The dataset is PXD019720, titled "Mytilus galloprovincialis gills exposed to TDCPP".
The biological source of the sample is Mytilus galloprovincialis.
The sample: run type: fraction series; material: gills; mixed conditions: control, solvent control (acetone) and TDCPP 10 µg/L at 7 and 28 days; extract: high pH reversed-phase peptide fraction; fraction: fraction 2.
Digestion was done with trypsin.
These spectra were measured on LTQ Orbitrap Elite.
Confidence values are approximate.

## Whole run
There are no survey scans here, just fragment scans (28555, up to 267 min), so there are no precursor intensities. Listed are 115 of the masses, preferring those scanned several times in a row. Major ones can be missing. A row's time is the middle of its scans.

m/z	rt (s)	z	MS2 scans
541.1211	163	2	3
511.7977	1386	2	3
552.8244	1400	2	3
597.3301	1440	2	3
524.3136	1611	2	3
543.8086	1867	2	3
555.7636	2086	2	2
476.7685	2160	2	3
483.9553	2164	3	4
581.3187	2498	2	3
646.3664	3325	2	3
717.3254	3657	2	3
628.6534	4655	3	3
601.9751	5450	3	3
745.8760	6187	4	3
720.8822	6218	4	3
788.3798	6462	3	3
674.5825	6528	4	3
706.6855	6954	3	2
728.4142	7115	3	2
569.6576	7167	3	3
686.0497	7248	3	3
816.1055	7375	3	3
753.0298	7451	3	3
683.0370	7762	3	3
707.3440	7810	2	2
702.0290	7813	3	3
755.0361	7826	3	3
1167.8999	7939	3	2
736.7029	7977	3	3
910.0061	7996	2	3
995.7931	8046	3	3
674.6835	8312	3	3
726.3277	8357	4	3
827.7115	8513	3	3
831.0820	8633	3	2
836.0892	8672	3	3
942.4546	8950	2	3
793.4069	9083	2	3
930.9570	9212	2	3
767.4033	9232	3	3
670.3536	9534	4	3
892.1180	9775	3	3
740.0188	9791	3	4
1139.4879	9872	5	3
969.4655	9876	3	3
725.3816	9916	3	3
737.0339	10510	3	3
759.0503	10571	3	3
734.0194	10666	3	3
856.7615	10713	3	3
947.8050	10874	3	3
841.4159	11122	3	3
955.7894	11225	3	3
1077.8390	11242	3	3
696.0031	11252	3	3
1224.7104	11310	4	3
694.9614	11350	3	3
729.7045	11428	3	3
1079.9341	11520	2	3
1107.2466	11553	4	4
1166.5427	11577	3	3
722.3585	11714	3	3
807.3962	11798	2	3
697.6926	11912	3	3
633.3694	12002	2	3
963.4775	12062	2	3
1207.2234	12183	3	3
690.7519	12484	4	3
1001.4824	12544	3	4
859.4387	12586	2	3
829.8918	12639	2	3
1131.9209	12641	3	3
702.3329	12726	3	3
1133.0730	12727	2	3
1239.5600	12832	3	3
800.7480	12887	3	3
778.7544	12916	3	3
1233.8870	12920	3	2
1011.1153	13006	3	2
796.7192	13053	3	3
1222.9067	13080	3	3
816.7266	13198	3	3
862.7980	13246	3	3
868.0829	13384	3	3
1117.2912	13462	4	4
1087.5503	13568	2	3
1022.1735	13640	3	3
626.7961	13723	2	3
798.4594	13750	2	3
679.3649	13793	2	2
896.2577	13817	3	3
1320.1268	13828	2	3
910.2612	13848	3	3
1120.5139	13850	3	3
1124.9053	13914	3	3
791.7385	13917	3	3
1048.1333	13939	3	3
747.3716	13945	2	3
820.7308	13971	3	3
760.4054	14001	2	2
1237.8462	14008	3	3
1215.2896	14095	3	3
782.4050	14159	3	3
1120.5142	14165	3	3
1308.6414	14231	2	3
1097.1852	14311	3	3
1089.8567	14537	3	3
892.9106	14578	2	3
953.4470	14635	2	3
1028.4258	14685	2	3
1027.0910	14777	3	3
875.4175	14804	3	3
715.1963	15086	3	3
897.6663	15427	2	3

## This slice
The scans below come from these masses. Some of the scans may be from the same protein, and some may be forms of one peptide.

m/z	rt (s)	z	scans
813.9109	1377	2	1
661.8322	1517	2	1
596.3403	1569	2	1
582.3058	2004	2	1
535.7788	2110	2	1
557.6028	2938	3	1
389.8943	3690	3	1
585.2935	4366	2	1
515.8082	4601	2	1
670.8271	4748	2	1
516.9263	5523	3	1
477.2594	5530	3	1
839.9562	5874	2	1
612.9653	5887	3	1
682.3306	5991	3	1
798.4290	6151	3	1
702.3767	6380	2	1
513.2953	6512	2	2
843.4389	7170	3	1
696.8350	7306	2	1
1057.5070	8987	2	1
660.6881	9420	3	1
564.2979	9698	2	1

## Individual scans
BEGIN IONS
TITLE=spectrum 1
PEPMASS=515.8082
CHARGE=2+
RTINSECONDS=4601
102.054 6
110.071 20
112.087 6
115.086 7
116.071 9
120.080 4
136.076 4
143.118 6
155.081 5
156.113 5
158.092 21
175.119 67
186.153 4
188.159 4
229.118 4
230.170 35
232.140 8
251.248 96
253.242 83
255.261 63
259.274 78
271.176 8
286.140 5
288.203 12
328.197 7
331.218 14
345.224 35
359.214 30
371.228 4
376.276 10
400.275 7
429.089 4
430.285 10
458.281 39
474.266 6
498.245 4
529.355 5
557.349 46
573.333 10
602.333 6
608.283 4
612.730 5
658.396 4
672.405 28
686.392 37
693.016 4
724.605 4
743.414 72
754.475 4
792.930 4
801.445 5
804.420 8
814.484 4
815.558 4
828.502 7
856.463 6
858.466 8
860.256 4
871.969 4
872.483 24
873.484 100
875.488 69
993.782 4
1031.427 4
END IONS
Assigned peaks: b5 = 743.414; y1 = 175.119; b3 = 557.349; b2 = 458.281; b4 = 686.392; y3 = 345.224; cleaved tag = 230.170; b1 = 359.214; y6 = 672.405; y1-NH3 = 158.092; a1 = 331.218; y2 = 288.203; y5 = 573.333; a2 = 430.285; y2-NH3 = 271.176; y3-NH3 = 328.197; E immonium = 102.054; y4 = 474.266; R-NH3 immonium = 112.087; VEG internal = 286.140; a3 = 529.355; a4 = 658.396
Ranking:
- (+229.16)-EVVEGLR 0.95

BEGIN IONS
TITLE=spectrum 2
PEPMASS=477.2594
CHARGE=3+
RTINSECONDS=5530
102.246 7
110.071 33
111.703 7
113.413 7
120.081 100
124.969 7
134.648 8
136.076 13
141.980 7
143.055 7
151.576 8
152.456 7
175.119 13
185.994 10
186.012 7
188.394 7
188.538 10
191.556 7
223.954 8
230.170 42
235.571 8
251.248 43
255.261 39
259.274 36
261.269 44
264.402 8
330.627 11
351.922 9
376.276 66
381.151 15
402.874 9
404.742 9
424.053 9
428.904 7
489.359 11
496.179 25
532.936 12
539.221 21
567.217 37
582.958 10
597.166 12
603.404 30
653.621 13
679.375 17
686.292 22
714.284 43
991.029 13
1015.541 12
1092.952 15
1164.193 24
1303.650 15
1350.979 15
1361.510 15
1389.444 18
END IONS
Assigned peaks: F immonium = 120.081; y1 = 376.276; b7 = 714.284; cleaved tag = 230.170; b6 = 567.217; H immonium = 110.071; y3 = 603.404; b5 = 496.179; a7 = 686.292; a6 = 539.221; b4 = 381.151; y2 = 489.359
Ranking:
- HGGEDAFINIK(+229.16) 0.99

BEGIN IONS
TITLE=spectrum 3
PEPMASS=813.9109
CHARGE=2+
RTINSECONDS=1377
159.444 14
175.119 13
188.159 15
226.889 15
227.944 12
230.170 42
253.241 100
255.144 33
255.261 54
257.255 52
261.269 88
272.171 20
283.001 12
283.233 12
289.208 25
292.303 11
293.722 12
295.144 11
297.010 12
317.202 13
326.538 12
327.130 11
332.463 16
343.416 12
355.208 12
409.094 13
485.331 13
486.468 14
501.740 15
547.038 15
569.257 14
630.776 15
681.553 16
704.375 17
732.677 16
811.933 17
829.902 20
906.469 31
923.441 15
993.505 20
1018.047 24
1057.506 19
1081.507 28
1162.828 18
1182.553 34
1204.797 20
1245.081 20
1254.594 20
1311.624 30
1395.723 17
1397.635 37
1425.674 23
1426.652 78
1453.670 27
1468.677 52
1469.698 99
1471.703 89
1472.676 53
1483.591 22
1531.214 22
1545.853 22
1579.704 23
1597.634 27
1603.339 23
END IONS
Assigned peaks: cleaved tag = 230.170; y12 = 1182.553; y2-NH3 = 255.144; b7 = 906.469; y11 = 1081.507; a1 = 289.208; b8 = 993.505; y2 = 272.171; b11 = 1254.594; b5 = 704.375; y9 = 923.441; y1 = 175.119; b1 = 317.202; y3-H2O = 355.208
Ranking:
- (+229.16)-SQTGTTTSSSSTPR 0.99

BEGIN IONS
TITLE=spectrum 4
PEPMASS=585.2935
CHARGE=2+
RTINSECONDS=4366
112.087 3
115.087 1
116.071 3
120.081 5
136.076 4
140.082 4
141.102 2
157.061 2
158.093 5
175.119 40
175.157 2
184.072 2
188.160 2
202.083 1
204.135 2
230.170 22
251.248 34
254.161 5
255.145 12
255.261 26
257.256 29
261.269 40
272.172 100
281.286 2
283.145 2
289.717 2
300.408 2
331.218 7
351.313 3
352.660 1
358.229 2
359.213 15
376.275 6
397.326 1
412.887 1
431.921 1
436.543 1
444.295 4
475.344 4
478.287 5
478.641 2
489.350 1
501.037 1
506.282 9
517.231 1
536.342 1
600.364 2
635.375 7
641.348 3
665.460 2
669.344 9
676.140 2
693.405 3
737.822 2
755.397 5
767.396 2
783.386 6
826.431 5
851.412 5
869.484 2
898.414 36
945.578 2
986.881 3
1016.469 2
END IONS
Assigned peaks: y2 = 272.172; y1 = 175.119; b5 = 898.414; cleaved tag = 230.170; b1 = 359.213; y2-NH3 = 255.145; b2 = 506.282; b3 = 669.344; a1 = 331.218; b4 = 783.386; y1-NH3 = 158.093; a2 = 478.287; y2-H2O = 254.161; F immonium = 120.081; a4 = 755.397; Y immonium = 136.076; a3 = 641.348; R-NH3 immonium = 112.087
Ranking:
- (+229.16)-EFYNDPR 0.80

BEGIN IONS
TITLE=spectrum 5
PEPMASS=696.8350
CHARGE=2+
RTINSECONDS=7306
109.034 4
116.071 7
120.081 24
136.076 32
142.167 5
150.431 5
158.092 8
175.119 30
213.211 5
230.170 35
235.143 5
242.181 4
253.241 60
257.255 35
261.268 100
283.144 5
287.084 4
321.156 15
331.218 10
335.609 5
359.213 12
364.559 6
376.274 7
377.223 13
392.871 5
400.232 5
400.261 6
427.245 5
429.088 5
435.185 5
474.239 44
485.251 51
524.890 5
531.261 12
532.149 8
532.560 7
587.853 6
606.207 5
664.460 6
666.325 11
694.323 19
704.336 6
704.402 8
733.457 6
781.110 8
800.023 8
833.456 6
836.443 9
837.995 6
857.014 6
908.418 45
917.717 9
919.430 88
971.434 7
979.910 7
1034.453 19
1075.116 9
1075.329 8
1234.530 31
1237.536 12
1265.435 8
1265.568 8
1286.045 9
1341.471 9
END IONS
Assigned peaks: y7 = 919.430; y3 = 485.251; b6 = 908.418; b2 = 474.239; cleaved tag = 230.170; Y immonium = 136.076; y1 = 175.119; F immonium = 120.081; y8 = 1034.453; b4 = 694.323; y2-NH3 = 321.156; b1 = 359.213; b3 = 531.261; a4 = 666.325; a1 = 331.218; y1-NH3 = 158.092; DGYV internal = 435.185
Ranking:
- (+229.16)-EDGYVDFYR 0.99

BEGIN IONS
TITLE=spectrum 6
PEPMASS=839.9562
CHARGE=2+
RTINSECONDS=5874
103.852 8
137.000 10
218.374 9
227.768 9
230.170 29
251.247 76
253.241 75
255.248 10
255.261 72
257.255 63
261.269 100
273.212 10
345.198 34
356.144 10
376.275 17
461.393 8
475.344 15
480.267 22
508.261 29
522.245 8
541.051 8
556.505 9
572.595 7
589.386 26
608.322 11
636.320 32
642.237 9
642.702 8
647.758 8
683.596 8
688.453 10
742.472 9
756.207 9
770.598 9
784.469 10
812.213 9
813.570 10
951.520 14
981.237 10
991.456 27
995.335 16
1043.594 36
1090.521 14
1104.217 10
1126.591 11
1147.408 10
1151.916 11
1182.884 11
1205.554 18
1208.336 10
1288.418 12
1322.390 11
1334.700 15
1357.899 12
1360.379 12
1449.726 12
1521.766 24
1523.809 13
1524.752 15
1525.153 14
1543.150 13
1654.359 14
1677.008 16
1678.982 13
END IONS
Assigned peaks: y7 = 1043.594; b1 = 345.198; b3 = 636.320; b2 = 508.261; cleaved tag = 230.170; b6 = 991.456; y3 = 589.386; a2 = 480.267; y1 = 376.275; y2 = 475.344; y9 = 1334.700; b7 = 1090.521; a3 = 608.322; y4 = 688.453; PEE internal = 356.144
Ranking:
- (+229.16)-DYQPEEVNVK(+229.16) 0.99

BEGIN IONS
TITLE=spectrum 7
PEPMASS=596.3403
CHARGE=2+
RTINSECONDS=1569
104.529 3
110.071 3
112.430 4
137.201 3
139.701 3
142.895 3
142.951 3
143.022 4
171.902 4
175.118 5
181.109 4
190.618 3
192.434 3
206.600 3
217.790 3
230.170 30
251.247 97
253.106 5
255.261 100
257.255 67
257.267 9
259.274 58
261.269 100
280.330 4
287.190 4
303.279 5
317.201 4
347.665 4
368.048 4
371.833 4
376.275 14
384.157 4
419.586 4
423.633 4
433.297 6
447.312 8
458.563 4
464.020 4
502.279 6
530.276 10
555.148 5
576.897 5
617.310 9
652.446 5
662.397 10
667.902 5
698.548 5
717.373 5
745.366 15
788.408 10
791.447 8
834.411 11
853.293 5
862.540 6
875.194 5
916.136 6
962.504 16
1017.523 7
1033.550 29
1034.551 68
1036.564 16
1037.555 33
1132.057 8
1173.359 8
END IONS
Assigned peaks: cleaved tag = 230.170; b5 = 745.366; y1 = 376.275; y4 = 662.397; b3 = 530.276; b4 = 617.310; y5 = 791.447; y2 = 447.312; a3 = 502.279; a5 = 717.373; b1 = 287.190
Ranking:
- (+229.16)-GNESQAK(+229.16) 0.75

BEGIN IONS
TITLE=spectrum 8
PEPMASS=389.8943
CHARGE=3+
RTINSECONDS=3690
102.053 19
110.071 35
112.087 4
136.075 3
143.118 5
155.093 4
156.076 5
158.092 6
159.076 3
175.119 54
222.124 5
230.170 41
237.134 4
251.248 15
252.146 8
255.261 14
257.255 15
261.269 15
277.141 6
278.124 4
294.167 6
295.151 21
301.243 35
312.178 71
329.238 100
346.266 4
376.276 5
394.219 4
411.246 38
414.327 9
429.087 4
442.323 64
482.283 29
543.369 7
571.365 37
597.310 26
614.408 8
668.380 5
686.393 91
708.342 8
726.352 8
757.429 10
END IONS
Assigned peaks: b1 = 329.238; b4 = 686.393; y2 = 312.178; b2 = 442.323; y1 = 175.119; cleaved tag = 230.170; y3 = 411.246; b3 = 571.365; a1 = 301.243; H immonium = 110.071; y4 = 482.283; y5 = 597.310; y2-NH3 = 295.151; b5 = 757.429; a2 = 414.327; y6-H2O = 708.342; y6 = 726.352; a3 = 543.369; y1-NH3 = 158.092; y2-H2O = 294.167; b4-H2O = 668.380; VH internal = 237.134; y3-NH3 = 394.219; R-NH3 immonium = 112.087
Ranking:
- (+229.16)-VIEDAVHR 0.99

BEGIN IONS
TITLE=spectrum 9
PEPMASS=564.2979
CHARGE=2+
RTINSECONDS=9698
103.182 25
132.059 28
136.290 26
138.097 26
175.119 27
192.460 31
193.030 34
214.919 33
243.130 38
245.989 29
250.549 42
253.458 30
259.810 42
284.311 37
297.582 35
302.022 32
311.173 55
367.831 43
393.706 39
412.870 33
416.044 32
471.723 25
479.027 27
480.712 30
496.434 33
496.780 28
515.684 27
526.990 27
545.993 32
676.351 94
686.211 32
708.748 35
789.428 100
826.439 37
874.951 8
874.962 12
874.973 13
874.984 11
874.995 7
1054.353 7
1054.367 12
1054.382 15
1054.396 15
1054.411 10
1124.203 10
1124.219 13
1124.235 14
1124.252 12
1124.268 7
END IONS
Assigned peaks: none made
Ranking: unassigned

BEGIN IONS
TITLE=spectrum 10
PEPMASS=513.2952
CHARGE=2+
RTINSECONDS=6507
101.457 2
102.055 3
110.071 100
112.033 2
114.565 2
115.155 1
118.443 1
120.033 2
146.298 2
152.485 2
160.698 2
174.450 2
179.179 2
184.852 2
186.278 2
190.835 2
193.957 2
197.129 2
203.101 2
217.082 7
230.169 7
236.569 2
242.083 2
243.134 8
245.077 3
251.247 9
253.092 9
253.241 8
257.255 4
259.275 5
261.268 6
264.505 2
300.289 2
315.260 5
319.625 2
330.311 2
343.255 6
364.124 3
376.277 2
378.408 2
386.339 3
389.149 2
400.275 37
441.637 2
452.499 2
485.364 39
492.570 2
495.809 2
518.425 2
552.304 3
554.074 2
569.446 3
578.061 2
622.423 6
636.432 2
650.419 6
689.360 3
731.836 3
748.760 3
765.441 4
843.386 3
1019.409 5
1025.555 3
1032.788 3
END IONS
Assigned peaks: none made
Ranking: no peptide assigned

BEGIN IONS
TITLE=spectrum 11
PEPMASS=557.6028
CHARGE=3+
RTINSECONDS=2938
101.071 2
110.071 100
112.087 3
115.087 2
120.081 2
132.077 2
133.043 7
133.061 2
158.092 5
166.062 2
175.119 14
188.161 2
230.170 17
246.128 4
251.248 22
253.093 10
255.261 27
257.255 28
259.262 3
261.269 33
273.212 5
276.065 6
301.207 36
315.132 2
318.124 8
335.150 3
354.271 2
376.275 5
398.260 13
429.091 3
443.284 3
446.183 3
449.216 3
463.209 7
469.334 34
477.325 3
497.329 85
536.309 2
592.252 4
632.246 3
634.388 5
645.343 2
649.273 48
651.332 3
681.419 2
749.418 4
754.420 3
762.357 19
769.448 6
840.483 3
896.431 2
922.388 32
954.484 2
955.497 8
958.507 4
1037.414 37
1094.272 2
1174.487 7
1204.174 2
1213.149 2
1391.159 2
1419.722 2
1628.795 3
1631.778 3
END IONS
Assigned peaks: H immonium = 110.071; b3 = 497.329; y5 = 649.273; y8 = 1037.414; b1 = 301.207; a3 = 469.334; y7 = 922.388; y6 = 762.357; cleaved tag = 230.170; y1 = 175.119; b2 = 398.260; HD internal = 253.093; y2-NH3 = 318.124; y3 = 463.209; C(cam) immonium = 133.043; DC(+57.02) internal = 276.065; b4 = 634.388; a1 = 273.212; y1-NH3 = 158.092; y4 = 592.252; b5 = 749.418; y5-NH3 = 632.246; y3-NH3 = 446.183; PVHD internal = 449.216; R-NH3 immonium = 112.087; y2 = 335.150; Q immonium = 101.071; GEQ internal = 315.132
Ranking:
- (+229.16)-APVHDC(+57.02)IGEQC(+57.02)R 0.99

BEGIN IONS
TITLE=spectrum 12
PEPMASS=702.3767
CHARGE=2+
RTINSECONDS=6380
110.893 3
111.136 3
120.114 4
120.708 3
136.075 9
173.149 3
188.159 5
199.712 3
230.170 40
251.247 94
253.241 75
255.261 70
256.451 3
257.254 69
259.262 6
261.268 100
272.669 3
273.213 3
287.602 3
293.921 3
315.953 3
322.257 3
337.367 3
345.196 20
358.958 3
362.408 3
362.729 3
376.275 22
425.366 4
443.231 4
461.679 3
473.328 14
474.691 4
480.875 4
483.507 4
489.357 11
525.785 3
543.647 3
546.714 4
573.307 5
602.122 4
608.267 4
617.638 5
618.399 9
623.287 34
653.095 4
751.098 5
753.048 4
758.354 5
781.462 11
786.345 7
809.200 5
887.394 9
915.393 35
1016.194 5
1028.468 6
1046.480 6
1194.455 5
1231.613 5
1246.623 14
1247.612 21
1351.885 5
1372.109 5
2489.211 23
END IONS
Assigned peaks: cleaved tag = 230.170; b5 = 915.393; b3 = 623.287; y1 = 376.275; b1 = 345.196; y2 = 489.357; y4 = 781.462; Y immonium = 136.075; y3 = 618.399; a5 = 887.394; b4 = 786.345; b6 = 1028.468; a4 = 758.354
Ranking:
- (+229.16)-DYDYEIK(+229.16) 0.95

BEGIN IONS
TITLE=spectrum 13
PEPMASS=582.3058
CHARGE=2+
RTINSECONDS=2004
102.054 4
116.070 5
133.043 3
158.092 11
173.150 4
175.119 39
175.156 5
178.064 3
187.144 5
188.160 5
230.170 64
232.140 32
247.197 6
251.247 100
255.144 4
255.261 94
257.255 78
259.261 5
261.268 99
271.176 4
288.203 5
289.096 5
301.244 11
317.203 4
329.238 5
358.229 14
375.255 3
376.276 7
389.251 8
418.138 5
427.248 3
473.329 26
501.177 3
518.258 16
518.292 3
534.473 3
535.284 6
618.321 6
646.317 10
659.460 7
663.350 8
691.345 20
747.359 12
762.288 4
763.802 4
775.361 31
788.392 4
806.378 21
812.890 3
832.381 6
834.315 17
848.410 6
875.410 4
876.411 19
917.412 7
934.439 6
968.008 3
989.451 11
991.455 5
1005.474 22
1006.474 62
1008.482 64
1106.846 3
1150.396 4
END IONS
Assigned peaks: cleaved tag = 230.170; y1 = 175.119; b4 = 775.361; y6 = 806.378; b5 = 876.411; b2 = 518.258; b1 = 358.229; y1-NH3 = 158.092; b3 = 646.317; y3 = 389.251; a5 = 848.410; a3 = 618.321; y2 = 288.203; E immonium = 102.054; y2-NH3 = 271.176; y4 = 518.292; C(cam) immonium = 133.043
Ranking:
- (+229.16)-QC(+57.02)QETLR 0.99

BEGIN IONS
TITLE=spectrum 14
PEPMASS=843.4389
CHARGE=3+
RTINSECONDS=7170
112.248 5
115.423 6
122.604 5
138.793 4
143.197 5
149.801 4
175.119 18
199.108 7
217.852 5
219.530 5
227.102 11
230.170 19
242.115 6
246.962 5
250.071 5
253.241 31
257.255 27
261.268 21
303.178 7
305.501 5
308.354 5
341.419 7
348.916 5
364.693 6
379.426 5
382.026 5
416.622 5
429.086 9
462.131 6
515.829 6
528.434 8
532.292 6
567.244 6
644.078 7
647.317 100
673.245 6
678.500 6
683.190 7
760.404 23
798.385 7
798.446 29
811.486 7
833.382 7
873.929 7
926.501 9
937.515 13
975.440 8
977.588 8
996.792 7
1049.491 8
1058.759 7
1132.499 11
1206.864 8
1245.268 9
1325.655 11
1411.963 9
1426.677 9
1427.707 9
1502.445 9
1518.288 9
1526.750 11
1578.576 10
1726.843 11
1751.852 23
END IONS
Assigned peaks: b4 = 647.317; y7 = 798.446; b5 = 760.404; cleaved tag = 230.170; y1 = 175.119; y8-NH3 = 937.515; y11-NH3 = 1325.655; y2 = 303.178; b3 = 532.292
Ranking:
- (+229.16)-SSQDIPEVTDC(+57.02)IRPVEAVQR 0.90

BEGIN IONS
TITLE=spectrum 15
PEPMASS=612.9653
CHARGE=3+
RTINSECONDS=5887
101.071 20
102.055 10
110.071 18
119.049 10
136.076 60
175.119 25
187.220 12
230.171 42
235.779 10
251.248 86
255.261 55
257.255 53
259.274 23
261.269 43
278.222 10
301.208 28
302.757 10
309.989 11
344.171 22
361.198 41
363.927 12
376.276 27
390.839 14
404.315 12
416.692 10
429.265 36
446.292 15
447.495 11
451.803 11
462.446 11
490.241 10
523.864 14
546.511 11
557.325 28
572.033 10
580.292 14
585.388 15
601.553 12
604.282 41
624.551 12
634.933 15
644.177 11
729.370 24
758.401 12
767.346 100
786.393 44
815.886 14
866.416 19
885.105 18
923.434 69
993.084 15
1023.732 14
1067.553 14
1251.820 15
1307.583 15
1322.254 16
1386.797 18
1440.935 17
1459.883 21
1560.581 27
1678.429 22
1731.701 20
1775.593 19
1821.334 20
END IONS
Assigned peaks: y5 = 767.346; y7 = 923.434; Y immonium = 136.076; b6 = 786.393; cleaved tag = 230.171; y2 = 361.198; y4 = 604.282; b2 = 429.265; b1 = 301.208; b3 = 557.325; y1 = 175.119; b5 = 729.370; y2-NH3 = 344.171; Q immonium = 101.071; y6 = 866.416; a6 = 758.401; E immonium = 102.055; y3 = 490.241
Ranking:
- (+229.16)-AQQGN(+0.98)GQGVYNEWR 0.90

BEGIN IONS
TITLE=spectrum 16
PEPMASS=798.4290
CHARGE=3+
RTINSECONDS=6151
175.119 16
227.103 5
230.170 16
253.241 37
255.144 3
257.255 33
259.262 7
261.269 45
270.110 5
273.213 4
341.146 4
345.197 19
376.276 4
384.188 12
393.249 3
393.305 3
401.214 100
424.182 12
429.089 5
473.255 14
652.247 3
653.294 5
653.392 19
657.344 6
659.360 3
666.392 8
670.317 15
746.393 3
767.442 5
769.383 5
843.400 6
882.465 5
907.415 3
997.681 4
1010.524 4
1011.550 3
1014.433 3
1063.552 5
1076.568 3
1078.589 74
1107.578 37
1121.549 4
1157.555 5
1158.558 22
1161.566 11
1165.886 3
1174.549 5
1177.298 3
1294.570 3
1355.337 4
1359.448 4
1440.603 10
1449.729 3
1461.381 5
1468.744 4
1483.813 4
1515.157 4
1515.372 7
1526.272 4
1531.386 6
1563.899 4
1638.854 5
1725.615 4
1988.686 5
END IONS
Assigned peaks: y3 = 401.214; y10 = 1078.589; b1 = 345.197; cleaved tag = 230.170; y1 = 175.119; y6 = 670.317; b2 = 473.255; y3-NH3 = 384.188; b4 = 657.344; b6 = 843.400; y7 = 769.383; y8 = 882.465; y6-NH3 = 653.294; PE internal = 227.103; PGD internal = 270.110; ADK(+229.16)D internal = 659.360
Ranking:
- (+229.16)-DQPSADK(+229.16)DPVLVPGDPER 0.99

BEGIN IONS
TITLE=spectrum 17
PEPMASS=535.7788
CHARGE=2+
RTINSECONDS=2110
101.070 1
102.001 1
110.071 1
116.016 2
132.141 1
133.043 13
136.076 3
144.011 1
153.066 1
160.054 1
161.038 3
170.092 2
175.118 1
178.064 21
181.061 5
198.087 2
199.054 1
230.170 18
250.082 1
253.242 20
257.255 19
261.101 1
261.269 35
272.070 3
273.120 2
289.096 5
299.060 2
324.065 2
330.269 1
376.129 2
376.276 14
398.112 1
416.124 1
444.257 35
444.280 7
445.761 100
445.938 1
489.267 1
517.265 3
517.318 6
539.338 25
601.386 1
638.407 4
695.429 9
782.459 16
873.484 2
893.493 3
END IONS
Assigned peaks: y2 = 539.338; cleaved tag = 230.170; y5 = 782.459; y1 = 376.276; a1 = 133.043; y4 = 695.429; b2 = 289.096; y3 = 638.407; y6-NH3 = 893.493; b2-NH3 = 272.070; Y immonium = 136.076; b3 = 376.129; QSG internal = 273.120; a2 = 261.101; Q immonium = 101.070; b4-NH3 = 416.124
Ranking:
- C(+57.02)QSGVYK(+229.16) 0.99

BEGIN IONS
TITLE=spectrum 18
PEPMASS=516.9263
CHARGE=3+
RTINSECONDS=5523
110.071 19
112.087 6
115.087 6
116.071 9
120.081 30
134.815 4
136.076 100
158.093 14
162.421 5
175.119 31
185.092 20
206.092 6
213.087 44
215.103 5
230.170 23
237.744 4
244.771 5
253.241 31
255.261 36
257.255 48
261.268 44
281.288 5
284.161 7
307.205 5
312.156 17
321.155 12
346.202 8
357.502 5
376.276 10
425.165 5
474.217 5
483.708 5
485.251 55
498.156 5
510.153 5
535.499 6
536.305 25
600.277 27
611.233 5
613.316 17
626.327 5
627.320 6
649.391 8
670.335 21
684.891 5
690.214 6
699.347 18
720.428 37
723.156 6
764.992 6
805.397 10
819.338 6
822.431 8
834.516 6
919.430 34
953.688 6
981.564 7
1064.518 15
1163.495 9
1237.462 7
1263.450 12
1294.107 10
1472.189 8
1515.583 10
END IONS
Against scan 5, the neutral mass is about 156.10 Da heavier. Recurring here: scan 5's y1, y3 and y7. Shifted by that mass: that scan's b6 to 1064.518 (b7 here).
Assigned peaks: Y immonium = 136.076; y3 = 485.251; y7 = 919.430; y1 = 175.119; F immonium = 120.081; y4 = 600.277; cleaved tag = 230.170; b4-NH3 = 670.335; y5 = 699.347; b3-NH3 = 613.316; b7 = 1064.518; y1-NH3 = 158.093; y2-NH3 = 321.155; y9 = 1163.495; R-NH3 immonium = 112.087
Ranking:
- (+229.16)-REDGYVDFYR 0.99

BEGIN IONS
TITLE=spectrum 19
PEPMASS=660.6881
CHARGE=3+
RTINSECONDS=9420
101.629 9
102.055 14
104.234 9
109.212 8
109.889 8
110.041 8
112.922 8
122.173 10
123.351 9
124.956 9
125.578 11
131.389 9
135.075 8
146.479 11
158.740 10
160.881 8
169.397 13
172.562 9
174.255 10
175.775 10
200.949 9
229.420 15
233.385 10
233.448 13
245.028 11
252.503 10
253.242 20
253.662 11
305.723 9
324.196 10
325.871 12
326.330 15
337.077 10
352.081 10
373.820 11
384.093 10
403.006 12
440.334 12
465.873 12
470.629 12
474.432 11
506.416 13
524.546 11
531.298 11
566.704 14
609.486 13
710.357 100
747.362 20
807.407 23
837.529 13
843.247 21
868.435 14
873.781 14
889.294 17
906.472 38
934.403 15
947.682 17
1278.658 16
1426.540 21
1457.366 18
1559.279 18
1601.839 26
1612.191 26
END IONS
Assigned peaks: b4 = 710.357; b6 = 906.472; b5 = 807.407; y6 = 747.362; E immonium = 102.055
Ranking:
- (+229.16)-YTSEPVITITEDLNR 0.55

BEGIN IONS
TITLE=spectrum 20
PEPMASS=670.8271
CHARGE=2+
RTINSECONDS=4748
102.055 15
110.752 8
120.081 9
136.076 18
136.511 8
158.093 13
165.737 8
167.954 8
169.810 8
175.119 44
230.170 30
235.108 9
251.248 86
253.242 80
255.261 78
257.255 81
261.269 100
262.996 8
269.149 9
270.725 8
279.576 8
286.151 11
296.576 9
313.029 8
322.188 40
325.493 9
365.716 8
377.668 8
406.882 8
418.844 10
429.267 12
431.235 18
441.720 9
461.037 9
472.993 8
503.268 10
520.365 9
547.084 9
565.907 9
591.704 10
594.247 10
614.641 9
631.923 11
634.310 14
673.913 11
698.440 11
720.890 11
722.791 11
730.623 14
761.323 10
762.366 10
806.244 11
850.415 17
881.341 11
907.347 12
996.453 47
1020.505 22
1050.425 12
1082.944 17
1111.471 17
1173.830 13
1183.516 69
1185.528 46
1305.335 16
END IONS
Assigned peaks: y9 = 996.453; y1 = 175.119; cleaved tag = 230.170; y4 = 431.235; E immonium = 102.055; b4 = 634.310; y1-NH3 = 158.093; y3-NH3 = 286.151; b3 = 503.268; F immonium = 120.081
Ranking:
- (+229.16)-DSAMFEQGAR 0.75

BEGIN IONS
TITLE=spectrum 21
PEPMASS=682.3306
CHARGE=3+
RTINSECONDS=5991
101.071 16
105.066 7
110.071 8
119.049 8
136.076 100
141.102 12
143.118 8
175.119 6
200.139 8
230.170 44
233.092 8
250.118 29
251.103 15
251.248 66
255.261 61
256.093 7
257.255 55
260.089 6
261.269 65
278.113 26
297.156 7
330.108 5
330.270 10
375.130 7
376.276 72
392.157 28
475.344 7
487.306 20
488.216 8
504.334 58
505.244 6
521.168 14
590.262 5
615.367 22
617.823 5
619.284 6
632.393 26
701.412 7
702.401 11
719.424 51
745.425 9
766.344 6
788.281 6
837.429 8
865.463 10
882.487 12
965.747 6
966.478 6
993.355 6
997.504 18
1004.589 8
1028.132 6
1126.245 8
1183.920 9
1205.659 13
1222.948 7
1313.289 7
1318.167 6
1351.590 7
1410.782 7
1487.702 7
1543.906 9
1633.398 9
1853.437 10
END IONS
Assigned peaks: Y immonium = 136.076; y1 = 376.276; y2 = 504.334; y4 = 719.424; cleaved tag = 230.170; a2 = 250.118; b3 = 392.157; y3 = 632.393; b2 = 278.113; y3-NH3 = 615.367; y2-NH3 = 487.306; Q immonium = 101.071; YS internal = 251.103; y5 = 882.487; y4-NH3 = 702.401; y5-NH3 = 865.463; YS-H2O internal = 233.092; b4-NH3 = 488.216; b3-NH3 = 375.130; y4-H2O = 701.412; b5 = 619.284; b4 = 505.244; SGD internal = 260.089
Ranking:
- NYNLNSGDGIDYSQQK(+229.16) 0.99

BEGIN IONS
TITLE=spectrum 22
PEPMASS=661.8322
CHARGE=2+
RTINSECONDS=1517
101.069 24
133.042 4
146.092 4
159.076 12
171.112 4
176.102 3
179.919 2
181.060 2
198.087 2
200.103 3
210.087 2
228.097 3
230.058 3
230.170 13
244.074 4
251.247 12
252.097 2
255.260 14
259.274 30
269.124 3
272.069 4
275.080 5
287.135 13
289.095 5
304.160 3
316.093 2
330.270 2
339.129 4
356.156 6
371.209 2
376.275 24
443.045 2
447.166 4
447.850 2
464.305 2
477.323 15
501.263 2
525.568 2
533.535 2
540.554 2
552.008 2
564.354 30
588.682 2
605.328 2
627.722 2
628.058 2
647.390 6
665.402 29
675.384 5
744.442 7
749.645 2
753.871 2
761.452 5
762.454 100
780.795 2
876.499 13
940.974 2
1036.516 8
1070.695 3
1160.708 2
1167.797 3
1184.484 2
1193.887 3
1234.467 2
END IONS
Assigned peaks: y5 = 762.454; y3 = 564.354; y4 = 665.402; Q immonium = 101.069; y1 = 376.275; y2 = 477.323; y6 = 876.499; b3 = 287.135; cleaved tag = 230.170; b2 = 159.076; y5-H2O = 744.442; y4-H2O = 647.390; QC(+57.02) internal = 289.095; C(+57.02)N internal = 275.080; b4 = 447.166; C(cam) immonium = 133.042; b3-H2O = 269.124; AQ internal = 200.103
Ranking:
- SAQC(+57.02)NPTSTK(+229.16) 0.99

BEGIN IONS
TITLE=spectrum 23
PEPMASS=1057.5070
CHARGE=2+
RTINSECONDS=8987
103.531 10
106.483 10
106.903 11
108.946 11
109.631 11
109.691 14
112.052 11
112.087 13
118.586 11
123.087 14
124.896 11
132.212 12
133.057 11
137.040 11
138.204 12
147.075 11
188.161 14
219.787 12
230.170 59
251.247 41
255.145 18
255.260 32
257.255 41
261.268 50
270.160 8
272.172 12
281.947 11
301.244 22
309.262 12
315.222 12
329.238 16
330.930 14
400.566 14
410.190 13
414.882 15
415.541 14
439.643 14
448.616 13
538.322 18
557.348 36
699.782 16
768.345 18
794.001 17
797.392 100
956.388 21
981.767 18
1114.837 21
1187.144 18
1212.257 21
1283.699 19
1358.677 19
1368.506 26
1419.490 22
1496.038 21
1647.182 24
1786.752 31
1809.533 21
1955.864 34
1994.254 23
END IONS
Assigned peaks: y7 = 797.392; cleaved tag = 230.170; b3 = 557.348; a1 = 301.244; y2-NH3 = 255.145; b1 = 329.238; R-NH3 immonium = 112.087; y2 = 272.172
Ranking:
- (+229.16)-VIDEEC(+57.02)LNDGFGYTPR 0.90

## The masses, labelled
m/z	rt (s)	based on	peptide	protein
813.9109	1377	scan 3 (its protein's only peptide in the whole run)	(+229.16)-SQTGTTTSSSSTPR	Zinc finger RNA-binding protein (A0A8B6FFE1) (rests on one peptide)
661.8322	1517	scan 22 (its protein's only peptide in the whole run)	SAQC(+57.02)NPTSTK(+229.16)	Uncharacterized protein (A0A8B6FVG8) (rests on one peptide)
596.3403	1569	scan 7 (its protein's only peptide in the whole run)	(+229.16)-GNESQAK(+229.16) (uncertain)	Uncharacterized protein (A0A8B6BG86), if the peptide is right (rests on one peptide)
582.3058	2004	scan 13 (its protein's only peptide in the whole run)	(+229.16)-QC(+57.02)QETLR	Electron transfer flavoprotein subunit beta (A0A8B6FWX7) (rests on one peptide)
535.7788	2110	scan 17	C(+57.02)QSGVYK(+229.16)	Fibrinogen-related protein (E5KXF1)
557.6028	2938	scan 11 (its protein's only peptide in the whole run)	(+229.16)-APVHDC(+57.02)IGEQC(+57.02)R	Uncharacterized protein (A0A8B6FDF4) (rests on one peptide)
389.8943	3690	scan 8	(+229.16)-VIEDAVHR	Isocitrate dehydrogenase [NAD] subunit, mitochondrial (A0A8B6BIP2)
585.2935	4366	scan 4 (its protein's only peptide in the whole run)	(+229.16)-EFYNDPR (uncertain)	Uncharacterized protein (A0A8B6EA83), if the peptide is right (rests on one peptide)
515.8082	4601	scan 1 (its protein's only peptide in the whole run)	(+229.16)-EVVEGLR	TIR domain-containing protein (A0A8B6DY63) (rests on one peptide)
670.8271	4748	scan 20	(+229.16)-DSAMFEQGAR (uncertain)	Isocitrate dehydrogenase [NAD] subunit, mitochondrial (A0A8B6BIP2), if the peptide is right
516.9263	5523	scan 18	(+229.16)-REDGYVDFYR	Fibrinogen-related protein (E5KXF1)
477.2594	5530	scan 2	HGGEDAFINIK(+229.16)	Uncharacterized protein (A0A8B6ES13)
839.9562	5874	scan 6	(+229.16)-DYQPEEVNVK(+229.16)	SHSP domain-containing protein (A0A8B6ETN9)
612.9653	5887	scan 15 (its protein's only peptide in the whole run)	(+229.16)-AQQGN(+0.98)GQGVYNEWR	Uncharacterized protein (A0A8B6DPA5) (rests on one peptide)
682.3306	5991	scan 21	NYNLNSGDGIDYSQQK(+229.16)	Uncharacterized protein (A0A8B6ES13)
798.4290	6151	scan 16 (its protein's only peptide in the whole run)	(+229.16)-DQPSADK(+229.16)DPVLVPGDPER	Malate dehydrogenase (A0A8B6GUL8) (rests on one peptide)
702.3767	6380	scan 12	(+229.16)-DYDYEIK(+229.16)	UDP-glucose:glycoprotein glucosyltransferase (A0A8B6CDP2)
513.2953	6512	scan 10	unlabelled	-
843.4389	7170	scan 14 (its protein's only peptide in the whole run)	(+229.16)-SSQDIPEVTDC(+57.02)IRPVEAVQR	BTB/POZ domain-containing protein 3/6 (A0A8B6BUM8) (rests on one peptide)
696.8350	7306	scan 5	(+229.16)-EDGYVDFYR	Fibrinogen-related protein (E5KXF1)
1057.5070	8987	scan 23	(+229.16)-VIDEEC(+57.02)LNDGFGYTPR	Proteasome subunit beta (A0A8B6BMX1)
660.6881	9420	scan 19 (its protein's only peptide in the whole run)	(+229.16)-YTSEPVITITEDLNR (uncertain)	Ig-like domain-containing protein (A0A8B6CDG8), if the peptide is right (rests on one peptide)
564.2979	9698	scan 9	unlabelled	-

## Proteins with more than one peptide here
- Scans 2 and 21: 2 peptides of Uncharacterized protein (MGAL_10B018108, A0A8B6ES13). These scans cover residues 197-212 and 230-240 of its 252 residues.
- Scans 5, 17 and 18: 3 peptides of Fibrinogen-related protein (FREP_G1.8, E5KXF1). These scans cover residues 64-70 and 98-107 of its 262 residues.